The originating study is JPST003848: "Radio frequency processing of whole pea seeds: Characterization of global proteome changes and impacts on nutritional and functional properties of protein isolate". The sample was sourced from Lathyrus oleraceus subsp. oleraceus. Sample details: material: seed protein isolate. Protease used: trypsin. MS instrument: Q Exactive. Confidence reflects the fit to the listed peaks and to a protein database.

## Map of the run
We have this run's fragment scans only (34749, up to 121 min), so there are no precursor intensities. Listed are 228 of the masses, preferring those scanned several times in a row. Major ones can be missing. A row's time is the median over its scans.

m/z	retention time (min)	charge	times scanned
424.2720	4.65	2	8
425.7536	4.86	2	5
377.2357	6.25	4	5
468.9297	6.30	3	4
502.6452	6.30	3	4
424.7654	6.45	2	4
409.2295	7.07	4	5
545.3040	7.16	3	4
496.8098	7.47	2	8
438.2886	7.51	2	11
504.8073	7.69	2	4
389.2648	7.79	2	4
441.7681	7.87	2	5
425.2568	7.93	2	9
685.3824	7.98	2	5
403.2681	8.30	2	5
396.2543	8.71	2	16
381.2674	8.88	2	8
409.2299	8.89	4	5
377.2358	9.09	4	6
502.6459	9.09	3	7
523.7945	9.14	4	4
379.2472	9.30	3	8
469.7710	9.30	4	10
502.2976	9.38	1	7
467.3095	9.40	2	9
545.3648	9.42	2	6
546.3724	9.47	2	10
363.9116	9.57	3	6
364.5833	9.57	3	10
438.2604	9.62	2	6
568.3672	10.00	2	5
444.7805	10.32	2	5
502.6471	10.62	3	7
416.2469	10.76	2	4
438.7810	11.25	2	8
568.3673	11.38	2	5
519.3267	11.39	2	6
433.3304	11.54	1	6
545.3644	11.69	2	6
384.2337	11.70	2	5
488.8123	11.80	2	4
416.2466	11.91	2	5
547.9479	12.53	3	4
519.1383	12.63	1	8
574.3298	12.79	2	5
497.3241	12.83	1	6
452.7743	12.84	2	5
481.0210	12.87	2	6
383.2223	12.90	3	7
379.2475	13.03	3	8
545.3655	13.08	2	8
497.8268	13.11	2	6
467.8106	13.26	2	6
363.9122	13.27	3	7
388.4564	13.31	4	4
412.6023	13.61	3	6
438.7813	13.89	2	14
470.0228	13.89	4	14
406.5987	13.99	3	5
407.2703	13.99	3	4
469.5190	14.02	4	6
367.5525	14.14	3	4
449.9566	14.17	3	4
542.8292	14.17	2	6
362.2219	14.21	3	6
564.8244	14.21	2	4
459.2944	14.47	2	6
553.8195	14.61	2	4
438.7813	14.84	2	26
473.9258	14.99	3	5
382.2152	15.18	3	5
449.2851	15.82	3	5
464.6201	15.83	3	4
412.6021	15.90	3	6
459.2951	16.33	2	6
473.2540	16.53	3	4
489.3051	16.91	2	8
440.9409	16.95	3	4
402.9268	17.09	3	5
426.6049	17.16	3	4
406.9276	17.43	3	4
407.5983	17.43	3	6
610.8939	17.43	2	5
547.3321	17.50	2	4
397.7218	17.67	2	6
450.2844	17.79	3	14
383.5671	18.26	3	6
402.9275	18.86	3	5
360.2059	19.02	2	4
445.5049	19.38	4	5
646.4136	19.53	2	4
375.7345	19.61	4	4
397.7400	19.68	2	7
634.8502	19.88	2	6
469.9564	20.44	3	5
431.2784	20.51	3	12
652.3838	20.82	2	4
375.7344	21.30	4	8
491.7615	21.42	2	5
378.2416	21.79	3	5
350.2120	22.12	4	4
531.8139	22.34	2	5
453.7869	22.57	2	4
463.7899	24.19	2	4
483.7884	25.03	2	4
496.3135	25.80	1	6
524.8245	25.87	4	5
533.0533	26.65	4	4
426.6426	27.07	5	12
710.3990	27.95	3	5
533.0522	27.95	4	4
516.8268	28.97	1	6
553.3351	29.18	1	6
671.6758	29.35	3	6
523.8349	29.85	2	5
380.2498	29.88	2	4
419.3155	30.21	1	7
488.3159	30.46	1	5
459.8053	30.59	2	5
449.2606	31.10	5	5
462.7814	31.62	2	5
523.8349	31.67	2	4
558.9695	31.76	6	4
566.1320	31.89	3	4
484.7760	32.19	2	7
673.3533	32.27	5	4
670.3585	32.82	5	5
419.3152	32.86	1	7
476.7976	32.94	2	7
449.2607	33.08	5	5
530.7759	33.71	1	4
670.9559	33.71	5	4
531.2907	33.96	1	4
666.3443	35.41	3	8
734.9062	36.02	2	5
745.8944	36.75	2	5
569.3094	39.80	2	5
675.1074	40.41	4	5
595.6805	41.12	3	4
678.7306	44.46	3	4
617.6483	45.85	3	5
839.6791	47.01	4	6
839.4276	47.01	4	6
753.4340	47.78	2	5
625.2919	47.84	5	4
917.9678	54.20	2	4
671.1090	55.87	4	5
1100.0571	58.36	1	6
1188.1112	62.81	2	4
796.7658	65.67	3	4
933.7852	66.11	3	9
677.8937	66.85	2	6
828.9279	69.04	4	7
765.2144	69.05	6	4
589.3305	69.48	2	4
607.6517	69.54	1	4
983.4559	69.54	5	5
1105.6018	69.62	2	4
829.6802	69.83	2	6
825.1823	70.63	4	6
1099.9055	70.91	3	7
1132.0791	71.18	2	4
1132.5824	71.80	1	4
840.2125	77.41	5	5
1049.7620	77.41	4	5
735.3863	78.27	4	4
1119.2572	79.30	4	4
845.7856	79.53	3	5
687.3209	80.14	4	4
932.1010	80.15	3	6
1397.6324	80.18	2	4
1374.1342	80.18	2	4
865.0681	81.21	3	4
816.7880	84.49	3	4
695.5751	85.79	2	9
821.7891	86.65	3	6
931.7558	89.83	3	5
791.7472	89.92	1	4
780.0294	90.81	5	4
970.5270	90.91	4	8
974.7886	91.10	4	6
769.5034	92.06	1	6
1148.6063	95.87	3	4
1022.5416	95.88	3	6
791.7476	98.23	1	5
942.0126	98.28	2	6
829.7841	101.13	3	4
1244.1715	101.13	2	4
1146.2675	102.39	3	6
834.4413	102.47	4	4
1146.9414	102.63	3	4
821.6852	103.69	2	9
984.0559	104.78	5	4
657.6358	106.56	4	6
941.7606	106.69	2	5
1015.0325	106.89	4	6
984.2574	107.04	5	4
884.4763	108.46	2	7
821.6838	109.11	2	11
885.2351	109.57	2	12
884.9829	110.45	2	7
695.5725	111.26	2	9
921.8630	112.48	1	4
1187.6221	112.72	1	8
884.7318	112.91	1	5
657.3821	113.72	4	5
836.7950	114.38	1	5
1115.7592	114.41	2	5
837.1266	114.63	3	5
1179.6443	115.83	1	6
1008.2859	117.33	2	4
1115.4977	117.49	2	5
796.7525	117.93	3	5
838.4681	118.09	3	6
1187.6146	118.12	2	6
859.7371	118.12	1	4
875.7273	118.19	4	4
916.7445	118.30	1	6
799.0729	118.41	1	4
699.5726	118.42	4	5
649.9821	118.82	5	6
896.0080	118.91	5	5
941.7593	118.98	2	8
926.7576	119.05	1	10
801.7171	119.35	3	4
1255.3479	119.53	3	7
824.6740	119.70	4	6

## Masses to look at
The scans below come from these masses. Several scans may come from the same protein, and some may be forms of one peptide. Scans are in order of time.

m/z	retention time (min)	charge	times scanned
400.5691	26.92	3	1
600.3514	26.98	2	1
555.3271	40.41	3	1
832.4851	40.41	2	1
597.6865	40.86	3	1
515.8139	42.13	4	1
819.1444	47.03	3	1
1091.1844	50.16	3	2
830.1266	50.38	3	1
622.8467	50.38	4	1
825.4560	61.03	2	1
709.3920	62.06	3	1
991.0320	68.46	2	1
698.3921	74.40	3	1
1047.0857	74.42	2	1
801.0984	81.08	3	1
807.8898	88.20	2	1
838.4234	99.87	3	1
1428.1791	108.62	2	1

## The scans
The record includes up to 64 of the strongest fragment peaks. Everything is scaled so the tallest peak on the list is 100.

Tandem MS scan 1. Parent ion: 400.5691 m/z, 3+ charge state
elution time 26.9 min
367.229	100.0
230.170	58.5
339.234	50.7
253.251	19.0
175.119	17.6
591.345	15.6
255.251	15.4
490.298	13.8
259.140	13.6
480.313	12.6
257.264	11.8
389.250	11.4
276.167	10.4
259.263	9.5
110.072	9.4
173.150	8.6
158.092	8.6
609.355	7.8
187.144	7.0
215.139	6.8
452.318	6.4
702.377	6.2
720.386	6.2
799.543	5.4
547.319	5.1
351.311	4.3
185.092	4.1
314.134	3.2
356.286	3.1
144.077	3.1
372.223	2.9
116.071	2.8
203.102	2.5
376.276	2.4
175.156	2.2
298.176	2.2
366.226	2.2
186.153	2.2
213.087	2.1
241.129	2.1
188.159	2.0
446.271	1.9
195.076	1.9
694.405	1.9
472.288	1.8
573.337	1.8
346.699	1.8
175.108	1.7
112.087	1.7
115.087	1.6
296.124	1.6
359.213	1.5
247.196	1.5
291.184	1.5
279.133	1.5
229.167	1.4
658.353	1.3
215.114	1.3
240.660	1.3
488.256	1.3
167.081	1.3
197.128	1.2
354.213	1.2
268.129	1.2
Call: [TMT6plex]-HIETTLTR - 0.99
Protein: Stromal 70 kDa heat shock-related protein, chloroplastic (HSP70, Q02028)
Fragment ions: [(110.072, "imm. H"), (112.087, "imm. R-NH3"), (158.092, "y1-NH3"), (175.108, "internal TT-CO"), (175.119, "y1"), (185.092, "internal TT-H2O"), (187.144, "internal TL-CO"), (197.128, "internal TL-H2O"), (203.102, "internal TT"), (215.139, "internal TL"), (230.170, "intact tag"), (240.660, "b2 2+"), (259.140, "y2-NH3"), (276.167, "y2"), (339.234, "a1"), (346.699, "b4-H2O 2+"), (367.229, "b1"), (372.223, "y3-NH3"), (389.250, "y3"), (452.318, "a2"), (472.288, "y4-H2O"), (480.313, "b2"), (490.298, "y4"), (573.337, "y5-H2O"), (591.345, "y5"), (609.355, "b3"), (702.377, "y6-H2O"), (720.386, "y6")]

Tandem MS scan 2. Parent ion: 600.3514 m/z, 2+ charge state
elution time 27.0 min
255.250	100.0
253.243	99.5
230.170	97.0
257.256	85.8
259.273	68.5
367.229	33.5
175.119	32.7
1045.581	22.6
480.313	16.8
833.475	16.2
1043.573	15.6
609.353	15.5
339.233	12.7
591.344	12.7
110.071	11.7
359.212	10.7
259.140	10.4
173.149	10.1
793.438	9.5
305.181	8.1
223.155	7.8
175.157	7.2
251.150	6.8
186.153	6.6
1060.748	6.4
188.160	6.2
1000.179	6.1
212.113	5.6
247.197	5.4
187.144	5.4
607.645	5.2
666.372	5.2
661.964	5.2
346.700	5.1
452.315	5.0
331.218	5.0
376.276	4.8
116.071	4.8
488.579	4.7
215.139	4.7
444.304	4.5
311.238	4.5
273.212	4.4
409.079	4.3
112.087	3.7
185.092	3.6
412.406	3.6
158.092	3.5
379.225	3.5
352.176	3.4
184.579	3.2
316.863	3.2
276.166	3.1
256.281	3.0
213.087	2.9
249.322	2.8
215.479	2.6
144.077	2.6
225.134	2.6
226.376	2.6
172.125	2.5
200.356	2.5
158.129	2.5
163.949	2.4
The same neutral mass as scan 1, at another charge and at about the same time. The peaks in common include scan 1's b1, b2, b3, y1, y2 and y5.
Call: [TMT6plex]-HIETTLTR - 0.95
Protein: Stromal 70 kDa heat shock-related protein, chloroplastic (HSP70, Q02028)
Fragment ions: [(110.071, "imm. H"), (112.087, "imm. R-NH3"), (158.092, "y1-NH3"), (175.119, "y1"), (230.170, "intact tag"), (259.140, "y2-NH3"), (276.166, "y2"), (339.233, "a1"), (346.700, "b4-H2O 2+"), (367.229, "b1"), (452.315, "a2"), (480.313, "b2"), (591.344, "y5"), (609.353, "b3"), (793.438, "b5-H2O"), (833.475, "y7")]

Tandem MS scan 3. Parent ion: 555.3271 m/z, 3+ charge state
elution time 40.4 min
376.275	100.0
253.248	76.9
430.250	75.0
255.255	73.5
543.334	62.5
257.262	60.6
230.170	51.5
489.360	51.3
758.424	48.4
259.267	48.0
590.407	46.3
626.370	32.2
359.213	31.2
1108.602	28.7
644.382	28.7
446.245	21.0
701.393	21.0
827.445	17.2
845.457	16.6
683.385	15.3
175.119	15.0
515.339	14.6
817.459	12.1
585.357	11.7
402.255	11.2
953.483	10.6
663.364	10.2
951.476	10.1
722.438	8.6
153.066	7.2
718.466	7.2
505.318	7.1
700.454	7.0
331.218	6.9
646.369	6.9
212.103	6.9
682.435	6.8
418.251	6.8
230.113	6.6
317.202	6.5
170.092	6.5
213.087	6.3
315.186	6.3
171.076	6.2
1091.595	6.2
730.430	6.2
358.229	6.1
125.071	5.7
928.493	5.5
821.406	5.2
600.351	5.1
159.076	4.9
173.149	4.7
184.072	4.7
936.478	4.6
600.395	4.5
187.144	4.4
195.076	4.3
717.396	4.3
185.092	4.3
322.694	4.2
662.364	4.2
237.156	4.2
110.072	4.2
Call: [TMT6plex]-EAITGGSTQTIK[TMT6plex] - 0.99
Protein: Stromal 70 kDa heat shock-related protein, chloroplastic (HSP70, Q02028)
Fragment ions: [(159.076, "internal TG"), (212.103, "internal TQ-H2O"), (230.113, "internal TQ"), (230.170, "intact tag"), (331.218, "a1"), (359.213, "b1"), (376.275, "y1"), (402.255, "a2"), (430.250, "b2"), (489.360, "y2"), (515.339, "a3"), (543.334, "b3"), (590.407, "y3"), (626.370, "b4-H2O"), (644.382, "b4"), (683.385, "b5-H2O"), (700.454, "y4-H2O"), (718.466, "y4"), (730.430, "a6"), (758.424, "b6"), (817.459, "a7"), (827.445, "b7-H2O"), (845.457, "b7"), (928.493, "b8-H2O")]

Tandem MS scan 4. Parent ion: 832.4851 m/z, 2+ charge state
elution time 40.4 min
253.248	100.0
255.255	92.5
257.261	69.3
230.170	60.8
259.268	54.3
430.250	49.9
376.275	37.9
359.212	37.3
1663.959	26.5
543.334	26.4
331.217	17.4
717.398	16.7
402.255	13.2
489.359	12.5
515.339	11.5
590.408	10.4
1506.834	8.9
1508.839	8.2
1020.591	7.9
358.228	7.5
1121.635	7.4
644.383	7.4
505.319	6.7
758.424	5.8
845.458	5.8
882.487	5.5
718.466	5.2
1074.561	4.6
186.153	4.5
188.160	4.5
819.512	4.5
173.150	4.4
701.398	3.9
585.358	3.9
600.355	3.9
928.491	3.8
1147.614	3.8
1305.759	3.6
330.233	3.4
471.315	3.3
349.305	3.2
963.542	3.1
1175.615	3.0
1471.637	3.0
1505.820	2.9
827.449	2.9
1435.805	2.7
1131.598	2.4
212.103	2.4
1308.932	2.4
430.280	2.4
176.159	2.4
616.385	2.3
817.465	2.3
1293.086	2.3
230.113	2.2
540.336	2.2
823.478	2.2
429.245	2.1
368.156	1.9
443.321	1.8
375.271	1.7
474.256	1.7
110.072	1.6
Same neutral mass as scan 3, at another charge and at about the same time. Shared peaks include that scan's b3, b4, b6, b7, y1, y2, y3 and y4.
Call: [TMT6plex]-EAITGGSTQTIK[TMT6plex] - 0.99
Protein: Stromal 70 kDa heat shock-related protein, chloroplastic (HSP70, Q02028)
Fragment ions: [(230.170, "intact tag"), (331.217, "a1"), (359.212, "b1"), (376.275, "y1"), (402.255, "a2"), (430.250, "b2"), (489.359, "y2"), (515.339, "a3"), (543.334, "b3"), (590.408, "y3"), (616.385, "a4"), (644.383, "b4"), (701.398, "b5"), (718.466, "y4"), (758.424, "b6"), (817.465, "a7"), (819.512, "y5"), (823.478, "p-H2O 2+"), (827.449, "b7-H2O"), (845.458, "b7"), (928.491, "b8-H2O"), (1020.591, "y8"), (1074.561, "b9"), (1121.635, "y9"), (1147.614, "a10"), (1175.615, "b10"), (1305.759, "y11"), (1663.959, "p")]

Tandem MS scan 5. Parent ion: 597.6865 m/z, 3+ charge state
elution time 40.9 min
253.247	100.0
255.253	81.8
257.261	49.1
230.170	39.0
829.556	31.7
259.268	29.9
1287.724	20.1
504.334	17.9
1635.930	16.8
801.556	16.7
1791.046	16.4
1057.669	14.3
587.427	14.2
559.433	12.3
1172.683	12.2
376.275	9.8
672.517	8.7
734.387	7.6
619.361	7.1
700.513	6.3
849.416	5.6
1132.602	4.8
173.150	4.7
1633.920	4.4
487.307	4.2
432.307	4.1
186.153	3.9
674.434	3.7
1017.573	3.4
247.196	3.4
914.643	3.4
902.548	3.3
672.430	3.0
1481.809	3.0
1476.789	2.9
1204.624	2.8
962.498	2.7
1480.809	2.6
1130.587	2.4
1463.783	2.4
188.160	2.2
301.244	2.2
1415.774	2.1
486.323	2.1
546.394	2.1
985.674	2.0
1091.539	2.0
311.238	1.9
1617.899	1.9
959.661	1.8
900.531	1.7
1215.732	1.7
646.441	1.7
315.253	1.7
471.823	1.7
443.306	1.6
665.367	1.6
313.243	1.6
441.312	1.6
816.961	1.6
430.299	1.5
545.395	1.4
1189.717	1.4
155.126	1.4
Call: [TMT6plex]-K[TMT6plex]LEIDDDQK[TMT6plex] - 0.99
Protein: 40S ribosomal protein S6 (KIW84_034708, A0A9D4Y464)
Fragment ions: [(230.170, "intact tag"), (376.275, "y1"), (471.823, "b4 2+"), (486.323, "y2-H2O"), (487.307, "y2-NH3"), (504.334, "y2"), (559.433, "a1"), (587.427, "b1"), (619.361, "y3"), (672.517, "a2"), (700.513, "b2"), (734.387, "y4"), (801.556, "a3"), (829.556, "b3"), (849.416, "y5"), (962.498, "y6"), (1057.669, "b5"), (1091.539, "y7"), (1172.683, "b6"), (1204.624, "y8"), (1287.724, "b7"), (1415.774, "b8"), (1791.046, "p")]

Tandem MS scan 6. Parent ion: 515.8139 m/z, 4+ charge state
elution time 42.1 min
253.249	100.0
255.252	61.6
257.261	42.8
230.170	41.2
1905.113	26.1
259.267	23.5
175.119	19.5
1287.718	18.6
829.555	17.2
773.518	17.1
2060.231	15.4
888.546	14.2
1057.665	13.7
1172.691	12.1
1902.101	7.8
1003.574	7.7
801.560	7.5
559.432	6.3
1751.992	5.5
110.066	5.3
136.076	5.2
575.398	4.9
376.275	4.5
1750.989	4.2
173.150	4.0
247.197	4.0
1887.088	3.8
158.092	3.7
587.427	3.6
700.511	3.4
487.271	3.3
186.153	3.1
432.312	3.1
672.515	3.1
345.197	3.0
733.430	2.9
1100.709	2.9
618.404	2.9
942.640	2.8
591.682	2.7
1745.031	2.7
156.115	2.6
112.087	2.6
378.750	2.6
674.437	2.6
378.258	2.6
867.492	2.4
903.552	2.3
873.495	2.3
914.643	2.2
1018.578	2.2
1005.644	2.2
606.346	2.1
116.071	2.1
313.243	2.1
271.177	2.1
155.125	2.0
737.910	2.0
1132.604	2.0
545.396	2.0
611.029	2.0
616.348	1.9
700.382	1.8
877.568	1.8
Compared with scan 5, the neutral mass is about 269.19 Da heavier. Shared peaks include scan 5's b1, b2, b3, b5, b6 and b7. Shifted by that mass: scan 5's y2 to 773.518 (y4 here), y3 to 888.546 (y5 here), y4 to 1003.574 (y6 here).
Call: [TMT6plex]-K[TMT6plex]LEIDDDQK[TMT6plex]LR - 0.99
Protein: 40S ribosomal protein S6 (KIW84_034708, A0A9D4Y464)
Fragment ions: [(112.087, "imm. R-NH3"), (158.092, "y1-NH3"), (175.119, "y1"), (230.170, "intact tag"), (271.177, "y2-NH3"), (378.750, "y4-NH3 2+"), (559.432, "a1"), (587.427, "b1"), (591.682, "b9 3+"), (616.348, "y8 2+"), (672.515, "a2"), (700.511, "b2"), (773.518, "y4"), (801.560, "a3"), (829.555, "b3"), (888.546, "y5"), (914.643, "a4"), (942.640, "b4"), (1003.574, "y6"), (1057.665, "b5"), (1172.691, "b6"), (1287.718, "b7"), (2060.231, "p")]

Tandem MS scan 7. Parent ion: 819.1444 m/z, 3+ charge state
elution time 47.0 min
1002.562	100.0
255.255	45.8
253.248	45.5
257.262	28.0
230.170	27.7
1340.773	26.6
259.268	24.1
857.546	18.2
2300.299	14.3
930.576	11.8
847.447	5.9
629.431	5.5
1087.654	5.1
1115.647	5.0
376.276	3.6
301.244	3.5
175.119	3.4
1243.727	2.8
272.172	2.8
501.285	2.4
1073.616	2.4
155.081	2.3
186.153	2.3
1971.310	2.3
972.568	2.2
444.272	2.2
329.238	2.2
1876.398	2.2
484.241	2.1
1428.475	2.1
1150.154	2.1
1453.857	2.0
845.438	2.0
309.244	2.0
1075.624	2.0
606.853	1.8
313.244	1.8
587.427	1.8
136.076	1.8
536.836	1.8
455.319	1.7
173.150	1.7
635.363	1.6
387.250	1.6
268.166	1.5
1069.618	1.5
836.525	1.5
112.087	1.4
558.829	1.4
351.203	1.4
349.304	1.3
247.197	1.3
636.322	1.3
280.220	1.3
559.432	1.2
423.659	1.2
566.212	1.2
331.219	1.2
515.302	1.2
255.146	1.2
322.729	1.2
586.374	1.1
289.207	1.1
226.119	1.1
Call: [TMT6plex]-K[TMT6plex]GENDLPGLTDVEK[TMT6plex]PR - 0.99
Protein: 40S ribosomal protein S6 (KIW84_034708, A0A9D4Y464)
Fragment ions: [(112.087, "imm. R-NH3"), (155.081, "internal PG"), (175.119, "y1"), (230.170, "intact tag"), (255.146, "y2-NH3"), (268.166, "internal LPG"), (272.172, "y2"), (322.729, "b2 2+"), (387.250, "b3 2+"), (444.272, "b4 2+"), (455.319, "internal K[TMT6plex]P"), (484.241, "internal PGLTD"), (559.432, "a1"), (586.374, "internal VEK[TMT6plex]"), (587.427, "b1"), (606.853, "b7 2+"), (629.431, "y3"), (635.363, "b8 2+"), (857.546, "y5"), (972.568, "y6"), (1002.562, "b5"), (1073.616, "y7"), (1087.654, "a6"), (1115.647, "b6"), (1243.727, "y9"), (1340.773, "y10"), (1453.857, "y11")]

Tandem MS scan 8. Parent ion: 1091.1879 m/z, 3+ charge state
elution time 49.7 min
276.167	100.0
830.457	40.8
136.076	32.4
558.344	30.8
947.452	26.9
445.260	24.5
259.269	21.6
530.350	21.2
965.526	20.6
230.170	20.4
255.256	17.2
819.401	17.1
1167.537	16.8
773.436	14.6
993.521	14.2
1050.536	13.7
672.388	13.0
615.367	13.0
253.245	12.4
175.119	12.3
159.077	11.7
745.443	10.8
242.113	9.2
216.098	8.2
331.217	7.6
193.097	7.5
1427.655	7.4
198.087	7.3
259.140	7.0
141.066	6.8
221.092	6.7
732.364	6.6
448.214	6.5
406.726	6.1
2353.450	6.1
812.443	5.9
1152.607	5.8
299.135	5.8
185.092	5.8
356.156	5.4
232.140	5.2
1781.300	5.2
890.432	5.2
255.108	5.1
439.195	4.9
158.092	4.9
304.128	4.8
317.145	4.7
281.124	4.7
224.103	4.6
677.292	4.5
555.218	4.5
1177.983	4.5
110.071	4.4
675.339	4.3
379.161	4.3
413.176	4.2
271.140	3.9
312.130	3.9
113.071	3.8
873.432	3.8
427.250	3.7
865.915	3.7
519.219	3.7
Call: no confident match

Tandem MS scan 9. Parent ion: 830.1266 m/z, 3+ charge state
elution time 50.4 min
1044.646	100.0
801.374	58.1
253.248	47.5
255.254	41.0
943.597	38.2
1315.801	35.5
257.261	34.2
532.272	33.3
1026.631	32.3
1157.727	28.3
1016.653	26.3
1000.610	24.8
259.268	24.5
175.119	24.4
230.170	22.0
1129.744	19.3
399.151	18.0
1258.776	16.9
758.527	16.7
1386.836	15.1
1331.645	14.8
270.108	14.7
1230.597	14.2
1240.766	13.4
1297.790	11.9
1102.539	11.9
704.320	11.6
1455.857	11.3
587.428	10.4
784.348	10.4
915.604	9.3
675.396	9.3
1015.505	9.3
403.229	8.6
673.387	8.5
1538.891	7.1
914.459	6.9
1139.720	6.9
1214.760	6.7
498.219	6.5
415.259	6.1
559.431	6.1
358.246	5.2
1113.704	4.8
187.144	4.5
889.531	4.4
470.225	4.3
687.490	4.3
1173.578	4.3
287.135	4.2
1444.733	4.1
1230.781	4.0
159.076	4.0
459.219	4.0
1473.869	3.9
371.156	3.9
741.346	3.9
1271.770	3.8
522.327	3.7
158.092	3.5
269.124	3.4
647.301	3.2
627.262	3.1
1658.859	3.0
Call: [TMT6plex]-K[TMT6plex]QDITITGASTLPGDEVER - 0.99
Protein: Stromal 70 kDa heat shock-related protein, chloroplastic (HSP70, Q02028)
Fragment ions: [(158.092, "y1-NH3"), (159.076, "internal TG"), (175.119, "y1"), (230.170, "intact tag"), (270.108, "internal PGD"), (287.135, "y2-NH3"), (358.246, "b2 2+"), (399.151, "internal PGDE"), (403.229, "y3"), (498.219, "internal PGDEV"), (532.272, "y4"), (559.431, "a1"), (587.428, "b1"), (627.262, "internal PGDEVE"), (647.301, "y5"), (687.490, "a2"), (704.320, "y6"), (784.348, "y7-NH3"), (801.374, "y7"), (914.459, "y8"), (915.604, "a4"), (943.597, "b4"), (1015.505, "y9"), (1016.653, "a5"), (1026.631, "b5-H2O"), (1044.646, "b5"), (1102.539, "y10"), (1139.720, "b6-H2O"), (1157.727, "b6"), (1173.578, "y11"), (1230.597, "y12"), (1230.781, "a7"), (1240.766, "b7-H2O"), (1258.776, "b7"), (1297.790, "b8-H2O"), (1315.801, "b8"), (1331.645, "y13"), (1386.836, "b9"), (1444.733, "y14"), (1455.857, "b10-H2O"), (1473.869, "b10"), (1658.859, "y16")]

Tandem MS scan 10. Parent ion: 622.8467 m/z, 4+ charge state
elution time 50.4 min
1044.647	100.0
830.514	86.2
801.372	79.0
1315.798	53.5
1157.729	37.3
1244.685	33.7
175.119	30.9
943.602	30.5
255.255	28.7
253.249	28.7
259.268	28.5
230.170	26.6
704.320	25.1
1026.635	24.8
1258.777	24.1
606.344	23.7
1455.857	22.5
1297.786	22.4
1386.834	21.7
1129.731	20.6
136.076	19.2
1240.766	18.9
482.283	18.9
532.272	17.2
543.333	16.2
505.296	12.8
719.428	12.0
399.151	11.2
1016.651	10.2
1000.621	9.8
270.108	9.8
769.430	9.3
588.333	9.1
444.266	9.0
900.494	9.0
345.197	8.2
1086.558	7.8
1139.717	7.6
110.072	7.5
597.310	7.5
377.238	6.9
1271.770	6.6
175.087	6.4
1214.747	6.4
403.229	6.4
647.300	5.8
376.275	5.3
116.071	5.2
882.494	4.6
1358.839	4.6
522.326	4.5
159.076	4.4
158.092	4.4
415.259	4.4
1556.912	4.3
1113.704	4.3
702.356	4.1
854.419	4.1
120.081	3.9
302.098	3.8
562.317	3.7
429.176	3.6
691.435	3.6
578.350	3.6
The same neutral mass as scan 9, at another charge and at about the same time. Shared peaks include that scan's b8, b9, y1, y3, y4, y5, y6 and y7.
Call: [TMT6plex]-K[TMT6plex]QDITITGASTLPGDEVER - 0.99
Protein: Stromal 70 kDa heat shock-related protein, chloroplastic (HSP70, Q02028)
Fragment ions: [(158.092, "y1-NH3"), (159.076, "internal TG"), (175.119, "y1"), (230.170, "intact tag"), (270.108, "internal PGD"), (302.098, "internal GDE"), (399.151, "internal PGDE"), (403.229, "y3"), (532.272, "y4"), (647.300, "y5"), (704.320, "y6"), (801.372, "y7"), (830.514, "b3"), (943.602, "b4"), (1016.651, "a5"), (1026.635, "b5-H2O"), (1044.647, "b5"), (1129.731, "a6"), (1139.717, "b6-H2O"), (1157.729, "b6"), (1240.766, "b7-H2O"), (1244.685, "p 2+"), (1258.777, "b7"), (1297.786, "b8-H2O"), (1315.798, "b8"), (1358.839, "a9"), (1386.834, "b9"), (1455.857, "b10-H2O"), (1556.912, "b11-H2O")]

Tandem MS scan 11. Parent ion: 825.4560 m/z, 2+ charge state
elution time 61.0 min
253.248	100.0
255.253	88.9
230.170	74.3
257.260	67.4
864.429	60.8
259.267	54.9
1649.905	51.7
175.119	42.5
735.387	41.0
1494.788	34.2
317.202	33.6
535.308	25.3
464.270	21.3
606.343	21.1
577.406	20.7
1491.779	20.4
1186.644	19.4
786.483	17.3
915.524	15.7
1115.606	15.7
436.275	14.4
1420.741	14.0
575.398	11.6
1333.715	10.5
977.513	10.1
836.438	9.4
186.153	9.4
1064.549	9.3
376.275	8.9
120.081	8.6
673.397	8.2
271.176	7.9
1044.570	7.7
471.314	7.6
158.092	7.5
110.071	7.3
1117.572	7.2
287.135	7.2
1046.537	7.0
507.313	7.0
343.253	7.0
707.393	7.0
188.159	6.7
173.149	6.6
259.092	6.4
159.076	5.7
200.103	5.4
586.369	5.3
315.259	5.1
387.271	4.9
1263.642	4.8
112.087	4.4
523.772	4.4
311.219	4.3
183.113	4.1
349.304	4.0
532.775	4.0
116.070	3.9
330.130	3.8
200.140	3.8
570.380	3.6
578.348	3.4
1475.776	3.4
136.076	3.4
Call: [TMT6plex]-SFAAEEISAQVLR - 0.99
Protein: Stromal 70 kDa heat shock-related protein, chloroplastic (HSP70, Q02028)
Fragment ions: [(112.087, "imm. R-NH3"), (120.081, "imm. F"), (158.092, "y1-NH3"), (175.119, "y1"), (230.170, "intact tag"), (271.176, "y2-NH3"), (287.135, "internal SAQ"), (317.202, "b1"), (330.130, "internal AEE"), (387.271, "y3"), (436.275, "a2"), (464.270, "b2"), (507.313, "a3"), (535.308, "b3"), (578.348, "a4"), (586.369, "y5"), (606.343, "b4"), (673.397, "y6"), (707.393, "a5"), (735.387, "b5"), (786.483, "y7"), (836.438, "a6"), (864.429, "b6"), (915.524, "y8"), (977.513, "b7"), (1044.570, "y9"), (1046.537, "b8-H2O"), (1064.549, "b8"), (1115.606, "y10"), (1117.572, "b9-H2O"), (1186.644, "y11"), (1263.642, "b10"), (1333.715, "y12"), (1649.905, "p")]

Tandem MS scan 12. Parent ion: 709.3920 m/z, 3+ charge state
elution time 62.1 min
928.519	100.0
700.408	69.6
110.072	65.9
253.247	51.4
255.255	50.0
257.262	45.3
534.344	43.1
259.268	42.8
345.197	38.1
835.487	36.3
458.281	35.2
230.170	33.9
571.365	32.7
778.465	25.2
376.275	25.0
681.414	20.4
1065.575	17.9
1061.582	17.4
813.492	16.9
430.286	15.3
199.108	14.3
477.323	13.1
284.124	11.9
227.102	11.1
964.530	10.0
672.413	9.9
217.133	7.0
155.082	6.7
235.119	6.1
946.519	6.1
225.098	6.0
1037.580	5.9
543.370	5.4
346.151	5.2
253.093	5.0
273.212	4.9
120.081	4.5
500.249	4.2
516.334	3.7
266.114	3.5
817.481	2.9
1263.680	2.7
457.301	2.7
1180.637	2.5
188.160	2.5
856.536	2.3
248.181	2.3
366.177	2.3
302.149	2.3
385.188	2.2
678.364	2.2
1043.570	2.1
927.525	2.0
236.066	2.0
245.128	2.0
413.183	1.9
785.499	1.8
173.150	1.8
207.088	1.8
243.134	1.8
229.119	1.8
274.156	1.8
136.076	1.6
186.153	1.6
Call: [TMT6plex]-DILEIDHPEGPFGTK[TMT6plex] - 0.99
Protein: Cytochrome c oxidase subunit 5b-2 (coxVb, Q0KKQ8)
Fragment ions: [(110.072, "imm. H"), (120.081, "imm. F"), (155.082, "internal GP"), (199.108, "internal PE-CO"), (217.133, "internal PF-CO"), (225.098, "internal DH-CO"), (227.102, "internal PE"), (229.119, "internal ID"), (230.170, "intact tag"), (235.119, "internal HP"), (243.134, "internal LE"), (245.128, "internal PF"), (253.093, "internal DH"), (266.114, "internal PEG-H2O"), (284.124, "internal PEG"), (302.149, "internal GPF"), (345.197, "b1"), (366.177, "internal IDH"), (376.275, "y1"), (430.286, "a2"), (458.281, "b2"), (477.323, "y2"), (516.334, "y3-H2O"), (534.344, "y3"), (543.370, "a3"), (571.365, "b3"), (672.413, "a4"), (681.414, "y4"), (700.408, "b4"), (778.465, "y5"), (785.499, "a5"), (813.492, "b5"), (817.481, "y6-H2O"), (835.487, "y6"), (928.519, "b6"), (946.519, "y7-H2O"), (964.530, "y7"), (1037.580, "a7"), (1043.570, "y8-H2O"), (1061.582, "y8"), (1065.575, "b7"), (1180.637, "y9-H2O")]

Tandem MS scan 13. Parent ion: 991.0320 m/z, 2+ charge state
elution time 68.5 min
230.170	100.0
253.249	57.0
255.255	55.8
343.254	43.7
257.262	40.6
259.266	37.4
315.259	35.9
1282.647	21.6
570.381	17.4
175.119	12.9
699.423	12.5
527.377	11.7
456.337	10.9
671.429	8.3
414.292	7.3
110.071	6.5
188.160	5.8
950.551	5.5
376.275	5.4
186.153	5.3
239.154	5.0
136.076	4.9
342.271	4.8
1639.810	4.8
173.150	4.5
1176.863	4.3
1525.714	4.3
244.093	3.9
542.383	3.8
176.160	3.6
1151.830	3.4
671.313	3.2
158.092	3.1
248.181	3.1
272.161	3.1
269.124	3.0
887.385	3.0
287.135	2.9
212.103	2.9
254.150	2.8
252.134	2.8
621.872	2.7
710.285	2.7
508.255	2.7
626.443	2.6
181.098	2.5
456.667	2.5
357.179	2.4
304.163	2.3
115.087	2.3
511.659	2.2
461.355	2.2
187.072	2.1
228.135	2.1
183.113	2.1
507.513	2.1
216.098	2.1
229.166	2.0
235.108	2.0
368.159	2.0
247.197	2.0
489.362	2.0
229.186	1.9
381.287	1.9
Call: [TMT6plex]-IINEPTAASLAYGFER - 0.99
Protein: Stromal 70 kDa heat shock-related protein, chloroplastic (HSP70, Q02028)
Fragment ions: [(136.076, "imm. Y"), (158.092, "y1-NH3"), (175.119, "y1"), (230.170, "intact tag"), (254.150, "internal ASL-H2O"), (272.161, "internal ASL"), (287.135, "y2-NH3"), (304.163, "y2"), (315.259, "a1"), (343.254, "b1"), (357.179, "internal INE"), (368.159, "internal YGF"), (456.337, "b2"), (508.255, "y4"), (542.383, "a3"), (570.381, "b3"), (671.313, "y5"), (671.429, "a4"), (699.423, "b4"), (950.551, "b7-H2O"), (1282.647, "y12"), (1525.714, "y14")]

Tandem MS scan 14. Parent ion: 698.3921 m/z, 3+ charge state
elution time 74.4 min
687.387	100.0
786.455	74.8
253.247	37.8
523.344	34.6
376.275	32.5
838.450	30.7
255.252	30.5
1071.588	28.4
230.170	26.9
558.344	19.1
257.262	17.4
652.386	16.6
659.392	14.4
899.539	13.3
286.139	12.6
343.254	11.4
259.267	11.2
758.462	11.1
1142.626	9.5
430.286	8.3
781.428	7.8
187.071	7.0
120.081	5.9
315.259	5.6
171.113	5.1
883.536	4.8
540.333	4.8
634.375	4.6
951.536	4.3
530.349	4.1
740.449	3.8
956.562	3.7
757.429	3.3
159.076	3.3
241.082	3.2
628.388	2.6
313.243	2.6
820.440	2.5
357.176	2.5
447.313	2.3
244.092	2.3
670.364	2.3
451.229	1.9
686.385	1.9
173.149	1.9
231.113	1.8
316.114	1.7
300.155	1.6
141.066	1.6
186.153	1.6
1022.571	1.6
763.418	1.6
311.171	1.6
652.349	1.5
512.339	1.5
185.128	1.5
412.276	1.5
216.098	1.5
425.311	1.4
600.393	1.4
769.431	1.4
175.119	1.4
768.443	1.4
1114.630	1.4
Call: [TMT6plex]-ISQEVLGDALGEEFK[TMT6plex] - 0.99
Protein: a variant or close relative of 40S ribosomal protein S6 (KIW84_034708, A0A9D4Y464)
Fragment ions: [(120.081, "imm. F"), (159.076, "internal DA-CO"), (171.113, "internal LG"), (185.128, "internal AL"), (187.071, "internal DA"), (216.098, "internal SQ"), (230.170, "intact tag"), (244.092, "internal GDA"), (286.139, "internal LGD"), (300.155, "internal DAL"), (315.259, "a1"), (316.114, "internal GEE"), (343.254, "b1"), (357.176, "internal QEV"), (376.275, "y1"), (412.276, "b2-H2O"), (430.286, "b2"), (523.344, "y2"), (530.349, "a3"), (540.333, "b3-H2O"), (558.344, "b3"), (634.375, "y3-H2O"), (652.386, "y3"), (659.392, "a4"), (670.364, "b4-NH3"), (687.387, "b4"), (758.462, "a5"), (763.418, "y4-H2O"), (768.443, "b5-H2O"), (769.431, "b5-NH3"), (781.428, "y4"), (786.455, "b5"), (820.440, "y5-H2O"), (838.450, "y5"), (899.539, "b6"), (951.536, "y6"), (956.562, "b7"), (1022.571, "y7"), (1071.588, "b8"), (1114.630, "a9"), (1142.626, "b9")]

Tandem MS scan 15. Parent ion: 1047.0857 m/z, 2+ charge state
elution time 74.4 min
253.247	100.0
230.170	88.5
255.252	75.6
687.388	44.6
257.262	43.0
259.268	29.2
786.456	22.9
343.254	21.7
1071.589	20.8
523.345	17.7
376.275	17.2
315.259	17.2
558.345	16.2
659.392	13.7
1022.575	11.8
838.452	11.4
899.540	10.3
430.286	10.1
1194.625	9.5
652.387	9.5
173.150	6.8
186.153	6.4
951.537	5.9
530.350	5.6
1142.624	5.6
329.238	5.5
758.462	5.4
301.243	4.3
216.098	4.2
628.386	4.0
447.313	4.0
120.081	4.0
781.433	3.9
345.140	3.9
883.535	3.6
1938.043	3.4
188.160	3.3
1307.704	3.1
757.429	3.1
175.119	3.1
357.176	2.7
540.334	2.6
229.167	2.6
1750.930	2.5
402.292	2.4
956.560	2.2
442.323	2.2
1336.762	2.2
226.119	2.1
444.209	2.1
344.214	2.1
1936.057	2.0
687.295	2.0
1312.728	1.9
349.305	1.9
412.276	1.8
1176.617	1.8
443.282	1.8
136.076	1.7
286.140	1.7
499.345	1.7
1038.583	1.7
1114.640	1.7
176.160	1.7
Same neutral mass as scan 14, at another charge and at about the same time. The peaks in common include that scan's b9, y1, y2, y3, y4, y5, y6 and y7.
Call: [TMT6plex]-ISQEVLGDALGEEFK[TMT6plex] - 0.99
Protein: a variant or close relative of 40S ribosomal protein S6 (KIW84_034708, A0A9D4Y464)
Fragment ions: [(120.081, "imm. F"), (230.170, "intact tag"), (286.140, "internal LGD"), (315.259, "a1"), (343.254, "b1"), (345.140, "internal SQE"), (357.176, "internal QEV"), (376.275, "y1"), (402.292, "a2"), (412.276, "b2-H2O"), (430.286, "b2"), (444.209, "internal SQEV"), (523.345, "y2"), (530.350, "a3"), (540.334, "b3-H2O"), (558.345, "b3"), (652.387, "y3"), (659.392, "a4"), (687.388, "b4"), (758.462, "a5"), (781.433, "y4"), (786.456, "b5"), (838.452, "y5"), (899.540, "b6"), (951.537, "y6"), (956.560, "b7"), (1022.575, "y7"), (1071.589, "b8"), (1142.624, "b9"), (1176.617, "y9-H2O"), (1194.625, "y9"), (1307.704, "y10"), (1312.728, "b11")]

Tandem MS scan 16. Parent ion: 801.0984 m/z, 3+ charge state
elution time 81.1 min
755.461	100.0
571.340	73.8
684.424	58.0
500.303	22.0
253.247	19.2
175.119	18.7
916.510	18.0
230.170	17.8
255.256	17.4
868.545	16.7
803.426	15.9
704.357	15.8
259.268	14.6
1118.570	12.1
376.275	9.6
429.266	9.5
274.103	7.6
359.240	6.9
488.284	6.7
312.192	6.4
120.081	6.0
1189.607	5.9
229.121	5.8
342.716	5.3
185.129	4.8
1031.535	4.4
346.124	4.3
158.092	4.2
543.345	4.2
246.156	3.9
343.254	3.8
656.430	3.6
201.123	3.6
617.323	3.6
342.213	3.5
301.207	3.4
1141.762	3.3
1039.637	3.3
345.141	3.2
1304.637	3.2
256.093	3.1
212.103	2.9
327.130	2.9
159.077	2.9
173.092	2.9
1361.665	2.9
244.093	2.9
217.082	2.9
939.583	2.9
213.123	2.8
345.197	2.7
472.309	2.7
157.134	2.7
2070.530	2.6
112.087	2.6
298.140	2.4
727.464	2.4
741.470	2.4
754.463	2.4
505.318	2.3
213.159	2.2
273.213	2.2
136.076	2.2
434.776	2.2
Call: [TMT6plex]-AQAALALATGDASDIVSEELAR - 0.99
Protein: SLH domain-containing protein (KIW84_012805, A0A9D5BIE7)
Fragment ions: [(112.087, "imm. R-NH3"), (157.134, "internal AL-CO"), (158.092, "y1-NH3"), (159.077, "internal TG"), (173.092, "internal AT"), (175.119, "y1"), (185.129, "internal AL"), (213.159, "internal IV"), (217.082, "internal SE"), (230.170, "intact tag"), (244.093, "internal GDA"), (246.156, "y2"), (256.093, "internal TGD-H2O"), (273.213, "a1"), (274.103, "internal TGD"), (301.207, "b1"), (342.213, "y3-NH3"), (345.141, "internal ATGD"), (346.124, "internal SEE"), (359.240, "y3"), (429.266, "b2"), (472.309, "a3"), (488.284, "y4"), (500.303, "b3"), (543.345, "a4"), (571.340, "b4"), (617.323, "y5"), (656.430, "a5"), (684.424, "b5"), (704.357, "y6"), (727.464, "a6"), (755.461, "b6"), (803.426, "y7"), (868.545, "b7"), (916.510, "y8"), (939.583, "b8"), (1031.535, "y9"), (1118.570, "y10"), (1189.607, "y11"), (1304.637, "y12"), (1361.665, "y13")]

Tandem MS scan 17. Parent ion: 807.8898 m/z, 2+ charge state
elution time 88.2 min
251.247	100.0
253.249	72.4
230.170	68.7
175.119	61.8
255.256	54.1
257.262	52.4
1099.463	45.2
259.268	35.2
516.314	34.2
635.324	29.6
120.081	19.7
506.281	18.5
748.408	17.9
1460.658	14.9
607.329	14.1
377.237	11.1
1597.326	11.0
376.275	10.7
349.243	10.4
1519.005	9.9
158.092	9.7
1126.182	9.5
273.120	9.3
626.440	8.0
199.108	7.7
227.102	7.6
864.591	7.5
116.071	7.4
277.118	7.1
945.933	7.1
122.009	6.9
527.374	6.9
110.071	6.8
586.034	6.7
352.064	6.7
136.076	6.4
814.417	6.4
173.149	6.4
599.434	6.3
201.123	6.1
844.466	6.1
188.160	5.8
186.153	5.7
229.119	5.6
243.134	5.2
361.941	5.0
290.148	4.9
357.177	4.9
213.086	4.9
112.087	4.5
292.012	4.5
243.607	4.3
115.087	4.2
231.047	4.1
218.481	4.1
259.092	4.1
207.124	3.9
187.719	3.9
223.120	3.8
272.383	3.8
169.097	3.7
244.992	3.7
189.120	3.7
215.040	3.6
Call: [+229.1629]-FEELC[+45.9877]SDLLDR - 0.90
Protein: Stromal 70 kDa heat shock-related protein, chloroplastic (HSP70, Q02028)
Fragment ions: [(112.087, "imm. R-NH3"), (120.081, "imm. F"), (158.092, "y1-NH3"), (175.119, "y1"), (230.170, "intact tag"), (273.120, "y2-NH3"), (290.148, "y2"), (349.243, "a1"), (352.064, "internal C[+45.9877]SD"), (377.237, "b1"), (506.281, "b2"), (516.314, "y4"), (607.329, "a3"), (635.324, "b3"), (748.408, "b4"), (1099.463, "b7")]

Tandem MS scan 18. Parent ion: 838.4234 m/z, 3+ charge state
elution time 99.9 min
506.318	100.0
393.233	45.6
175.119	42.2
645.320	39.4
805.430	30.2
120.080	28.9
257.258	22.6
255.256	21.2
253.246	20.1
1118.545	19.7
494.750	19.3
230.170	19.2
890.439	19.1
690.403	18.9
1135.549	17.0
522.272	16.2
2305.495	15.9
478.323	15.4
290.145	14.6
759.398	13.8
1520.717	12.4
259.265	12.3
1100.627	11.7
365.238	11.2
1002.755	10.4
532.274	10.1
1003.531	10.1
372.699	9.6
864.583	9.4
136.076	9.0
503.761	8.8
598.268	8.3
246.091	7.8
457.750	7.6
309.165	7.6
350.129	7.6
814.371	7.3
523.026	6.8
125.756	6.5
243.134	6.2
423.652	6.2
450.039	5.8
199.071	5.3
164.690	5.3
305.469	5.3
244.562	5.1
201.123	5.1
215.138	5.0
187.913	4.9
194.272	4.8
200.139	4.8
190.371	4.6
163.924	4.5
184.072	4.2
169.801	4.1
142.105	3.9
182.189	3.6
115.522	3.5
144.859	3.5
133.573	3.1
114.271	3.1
Call: [TMT6plex]-YIPSDNSEIFDIMNLLEDR - 0.99
Protein: Beta-adaptin-like protein (KIW84_050802, A0A9D4WKR5)
Fragment ions: [(120.080, "imm. F"), (136.076, "imm. Y"), (175.119, "y1"), (215.138, "internal EI-CO"), (230.170, "intact tag"), (243.134, "internal EI"), (246.091, "internal MN"), (290.145, "y2"), (365.238, "a1"), (393.233, "b1"), (478.323, "a2"), (506.318, "b2"), (532.274, "y4"), (690.403, "b4"), (759.398, "y6"), (805.430, "b5"), (890.439, "y7"), (1003.531, "y8"), (1118.545, "y9"), (1135.549, "b8")]

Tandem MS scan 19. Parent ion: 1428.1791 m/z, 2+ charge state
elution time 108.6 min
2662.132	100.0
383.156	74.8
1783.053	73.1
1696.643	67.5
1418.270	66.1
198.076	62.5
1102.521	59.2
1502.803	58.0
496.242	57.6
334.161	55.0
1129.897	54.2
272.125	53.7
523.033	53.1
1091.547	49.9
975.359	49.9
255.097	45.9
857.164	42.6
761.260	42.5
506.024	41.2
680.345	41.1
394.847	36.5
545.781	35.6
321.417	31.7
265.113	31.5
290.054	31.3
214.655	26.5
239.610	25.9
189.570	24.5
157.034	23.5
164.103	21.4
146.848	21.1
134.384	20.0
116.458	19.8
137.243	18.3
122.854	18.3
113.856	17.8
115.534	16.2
Call: none found

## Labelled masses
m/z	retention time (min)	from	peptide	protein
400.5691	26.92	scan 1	[TMT6plex]-HIETTLTR	HSP70
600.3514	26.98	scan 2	[TMT6plex]-HIETTLTR	HSP70
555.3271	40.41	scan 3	[TMT6plex]-EAITGGSTQTIK[TMT6plex]	HSP70
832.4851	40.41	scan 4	[TMT6plex]-EAITGGSTQTIK[TMT6plex]	HSP70
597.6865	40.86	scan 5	[TMT6plex]-K[TMT6plex]LEIDDDQK[TMT6plex]	40S ribosomal protein S6 (A0A9D4Y464)
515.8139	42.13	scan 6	[TMT6plex]-K[TMT6plex]LEIDDDQK[TMT6plex]LR	40S ribosomal protein S6 (A0A9D4Y464)
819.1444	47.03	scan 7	[TMT6plex]-K[TMT6plex]GENDLPGLTDVEK[TMT6plex]PR	40S ribosomal protein S6 (A0A9D4Y464)
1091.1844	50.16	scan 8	unknown	-
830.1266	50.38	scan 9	[TMT6plex]-K[TMT6plex]QDITITGASTLPGDEVER	HSP70
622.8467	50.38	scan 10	[TMT6plex]-K[TMT6plex]QDITITGASTLPGDEVER	HSP70
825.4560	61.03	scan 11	[TMT6plex]-SFAAEEISAQVLR	HSP70
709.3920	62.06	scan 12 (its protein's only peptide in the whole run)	[TMT6plex]-DILEIDHPEGPFGTK[TMT6plex]	coxVb (rests on one peptide)
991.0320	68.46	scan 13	[TMT6plex]-IINEPTAASLAYGFER	HSP70
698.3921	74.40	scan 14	[TMT6plex]-ISQEVLGDALGEEFK[TMT6plex]	a variant or close relative of 40S ribosomal protein S6 (A0A9D4Y464)
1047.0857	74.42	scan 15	[TMT6plex]-ISQEVLGDALGEEFK[TMT6plex]	a variant or close relative of 40S ribosomal protein S6 (A0A9D4Y464)
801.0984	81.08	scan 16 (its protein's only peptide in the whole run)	[TMT6plex]-AQAALALATGDASDIVSEELAR	SLH domain-containing protein (A0A9D5BIE7) (rests on one peptide)
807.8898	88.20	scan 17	[+229.1629]-FEELC[+45.9877]SDLLDR	HSP70
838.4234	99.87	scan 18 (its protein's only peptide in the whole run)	[TMT6plex]-YIPSDNSEIFDIMNLLEDR	Beta-adaptin-like protein (A0A9D4WKR5) (rests on one peptide)
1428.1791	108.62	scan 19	unknown	-

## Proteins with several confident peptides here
- Scans 1, 2, 3, 4, 9, 10, 11, 13 and 17: 6 peptides of Stromal 70 kDa heat shock-related protein, chloroplastic (HSP70, Q02028). These scans cover residues 175-187, 234-249, 356-363, 366-376, 557-575 and 635-646 of its 706 residues.
- Scans 5, 6, 7, 14 and 15: 4 peptides of 40S ribosomal protein S6 (KIW84_034708, A0A9D4Y464) or of its close relatives.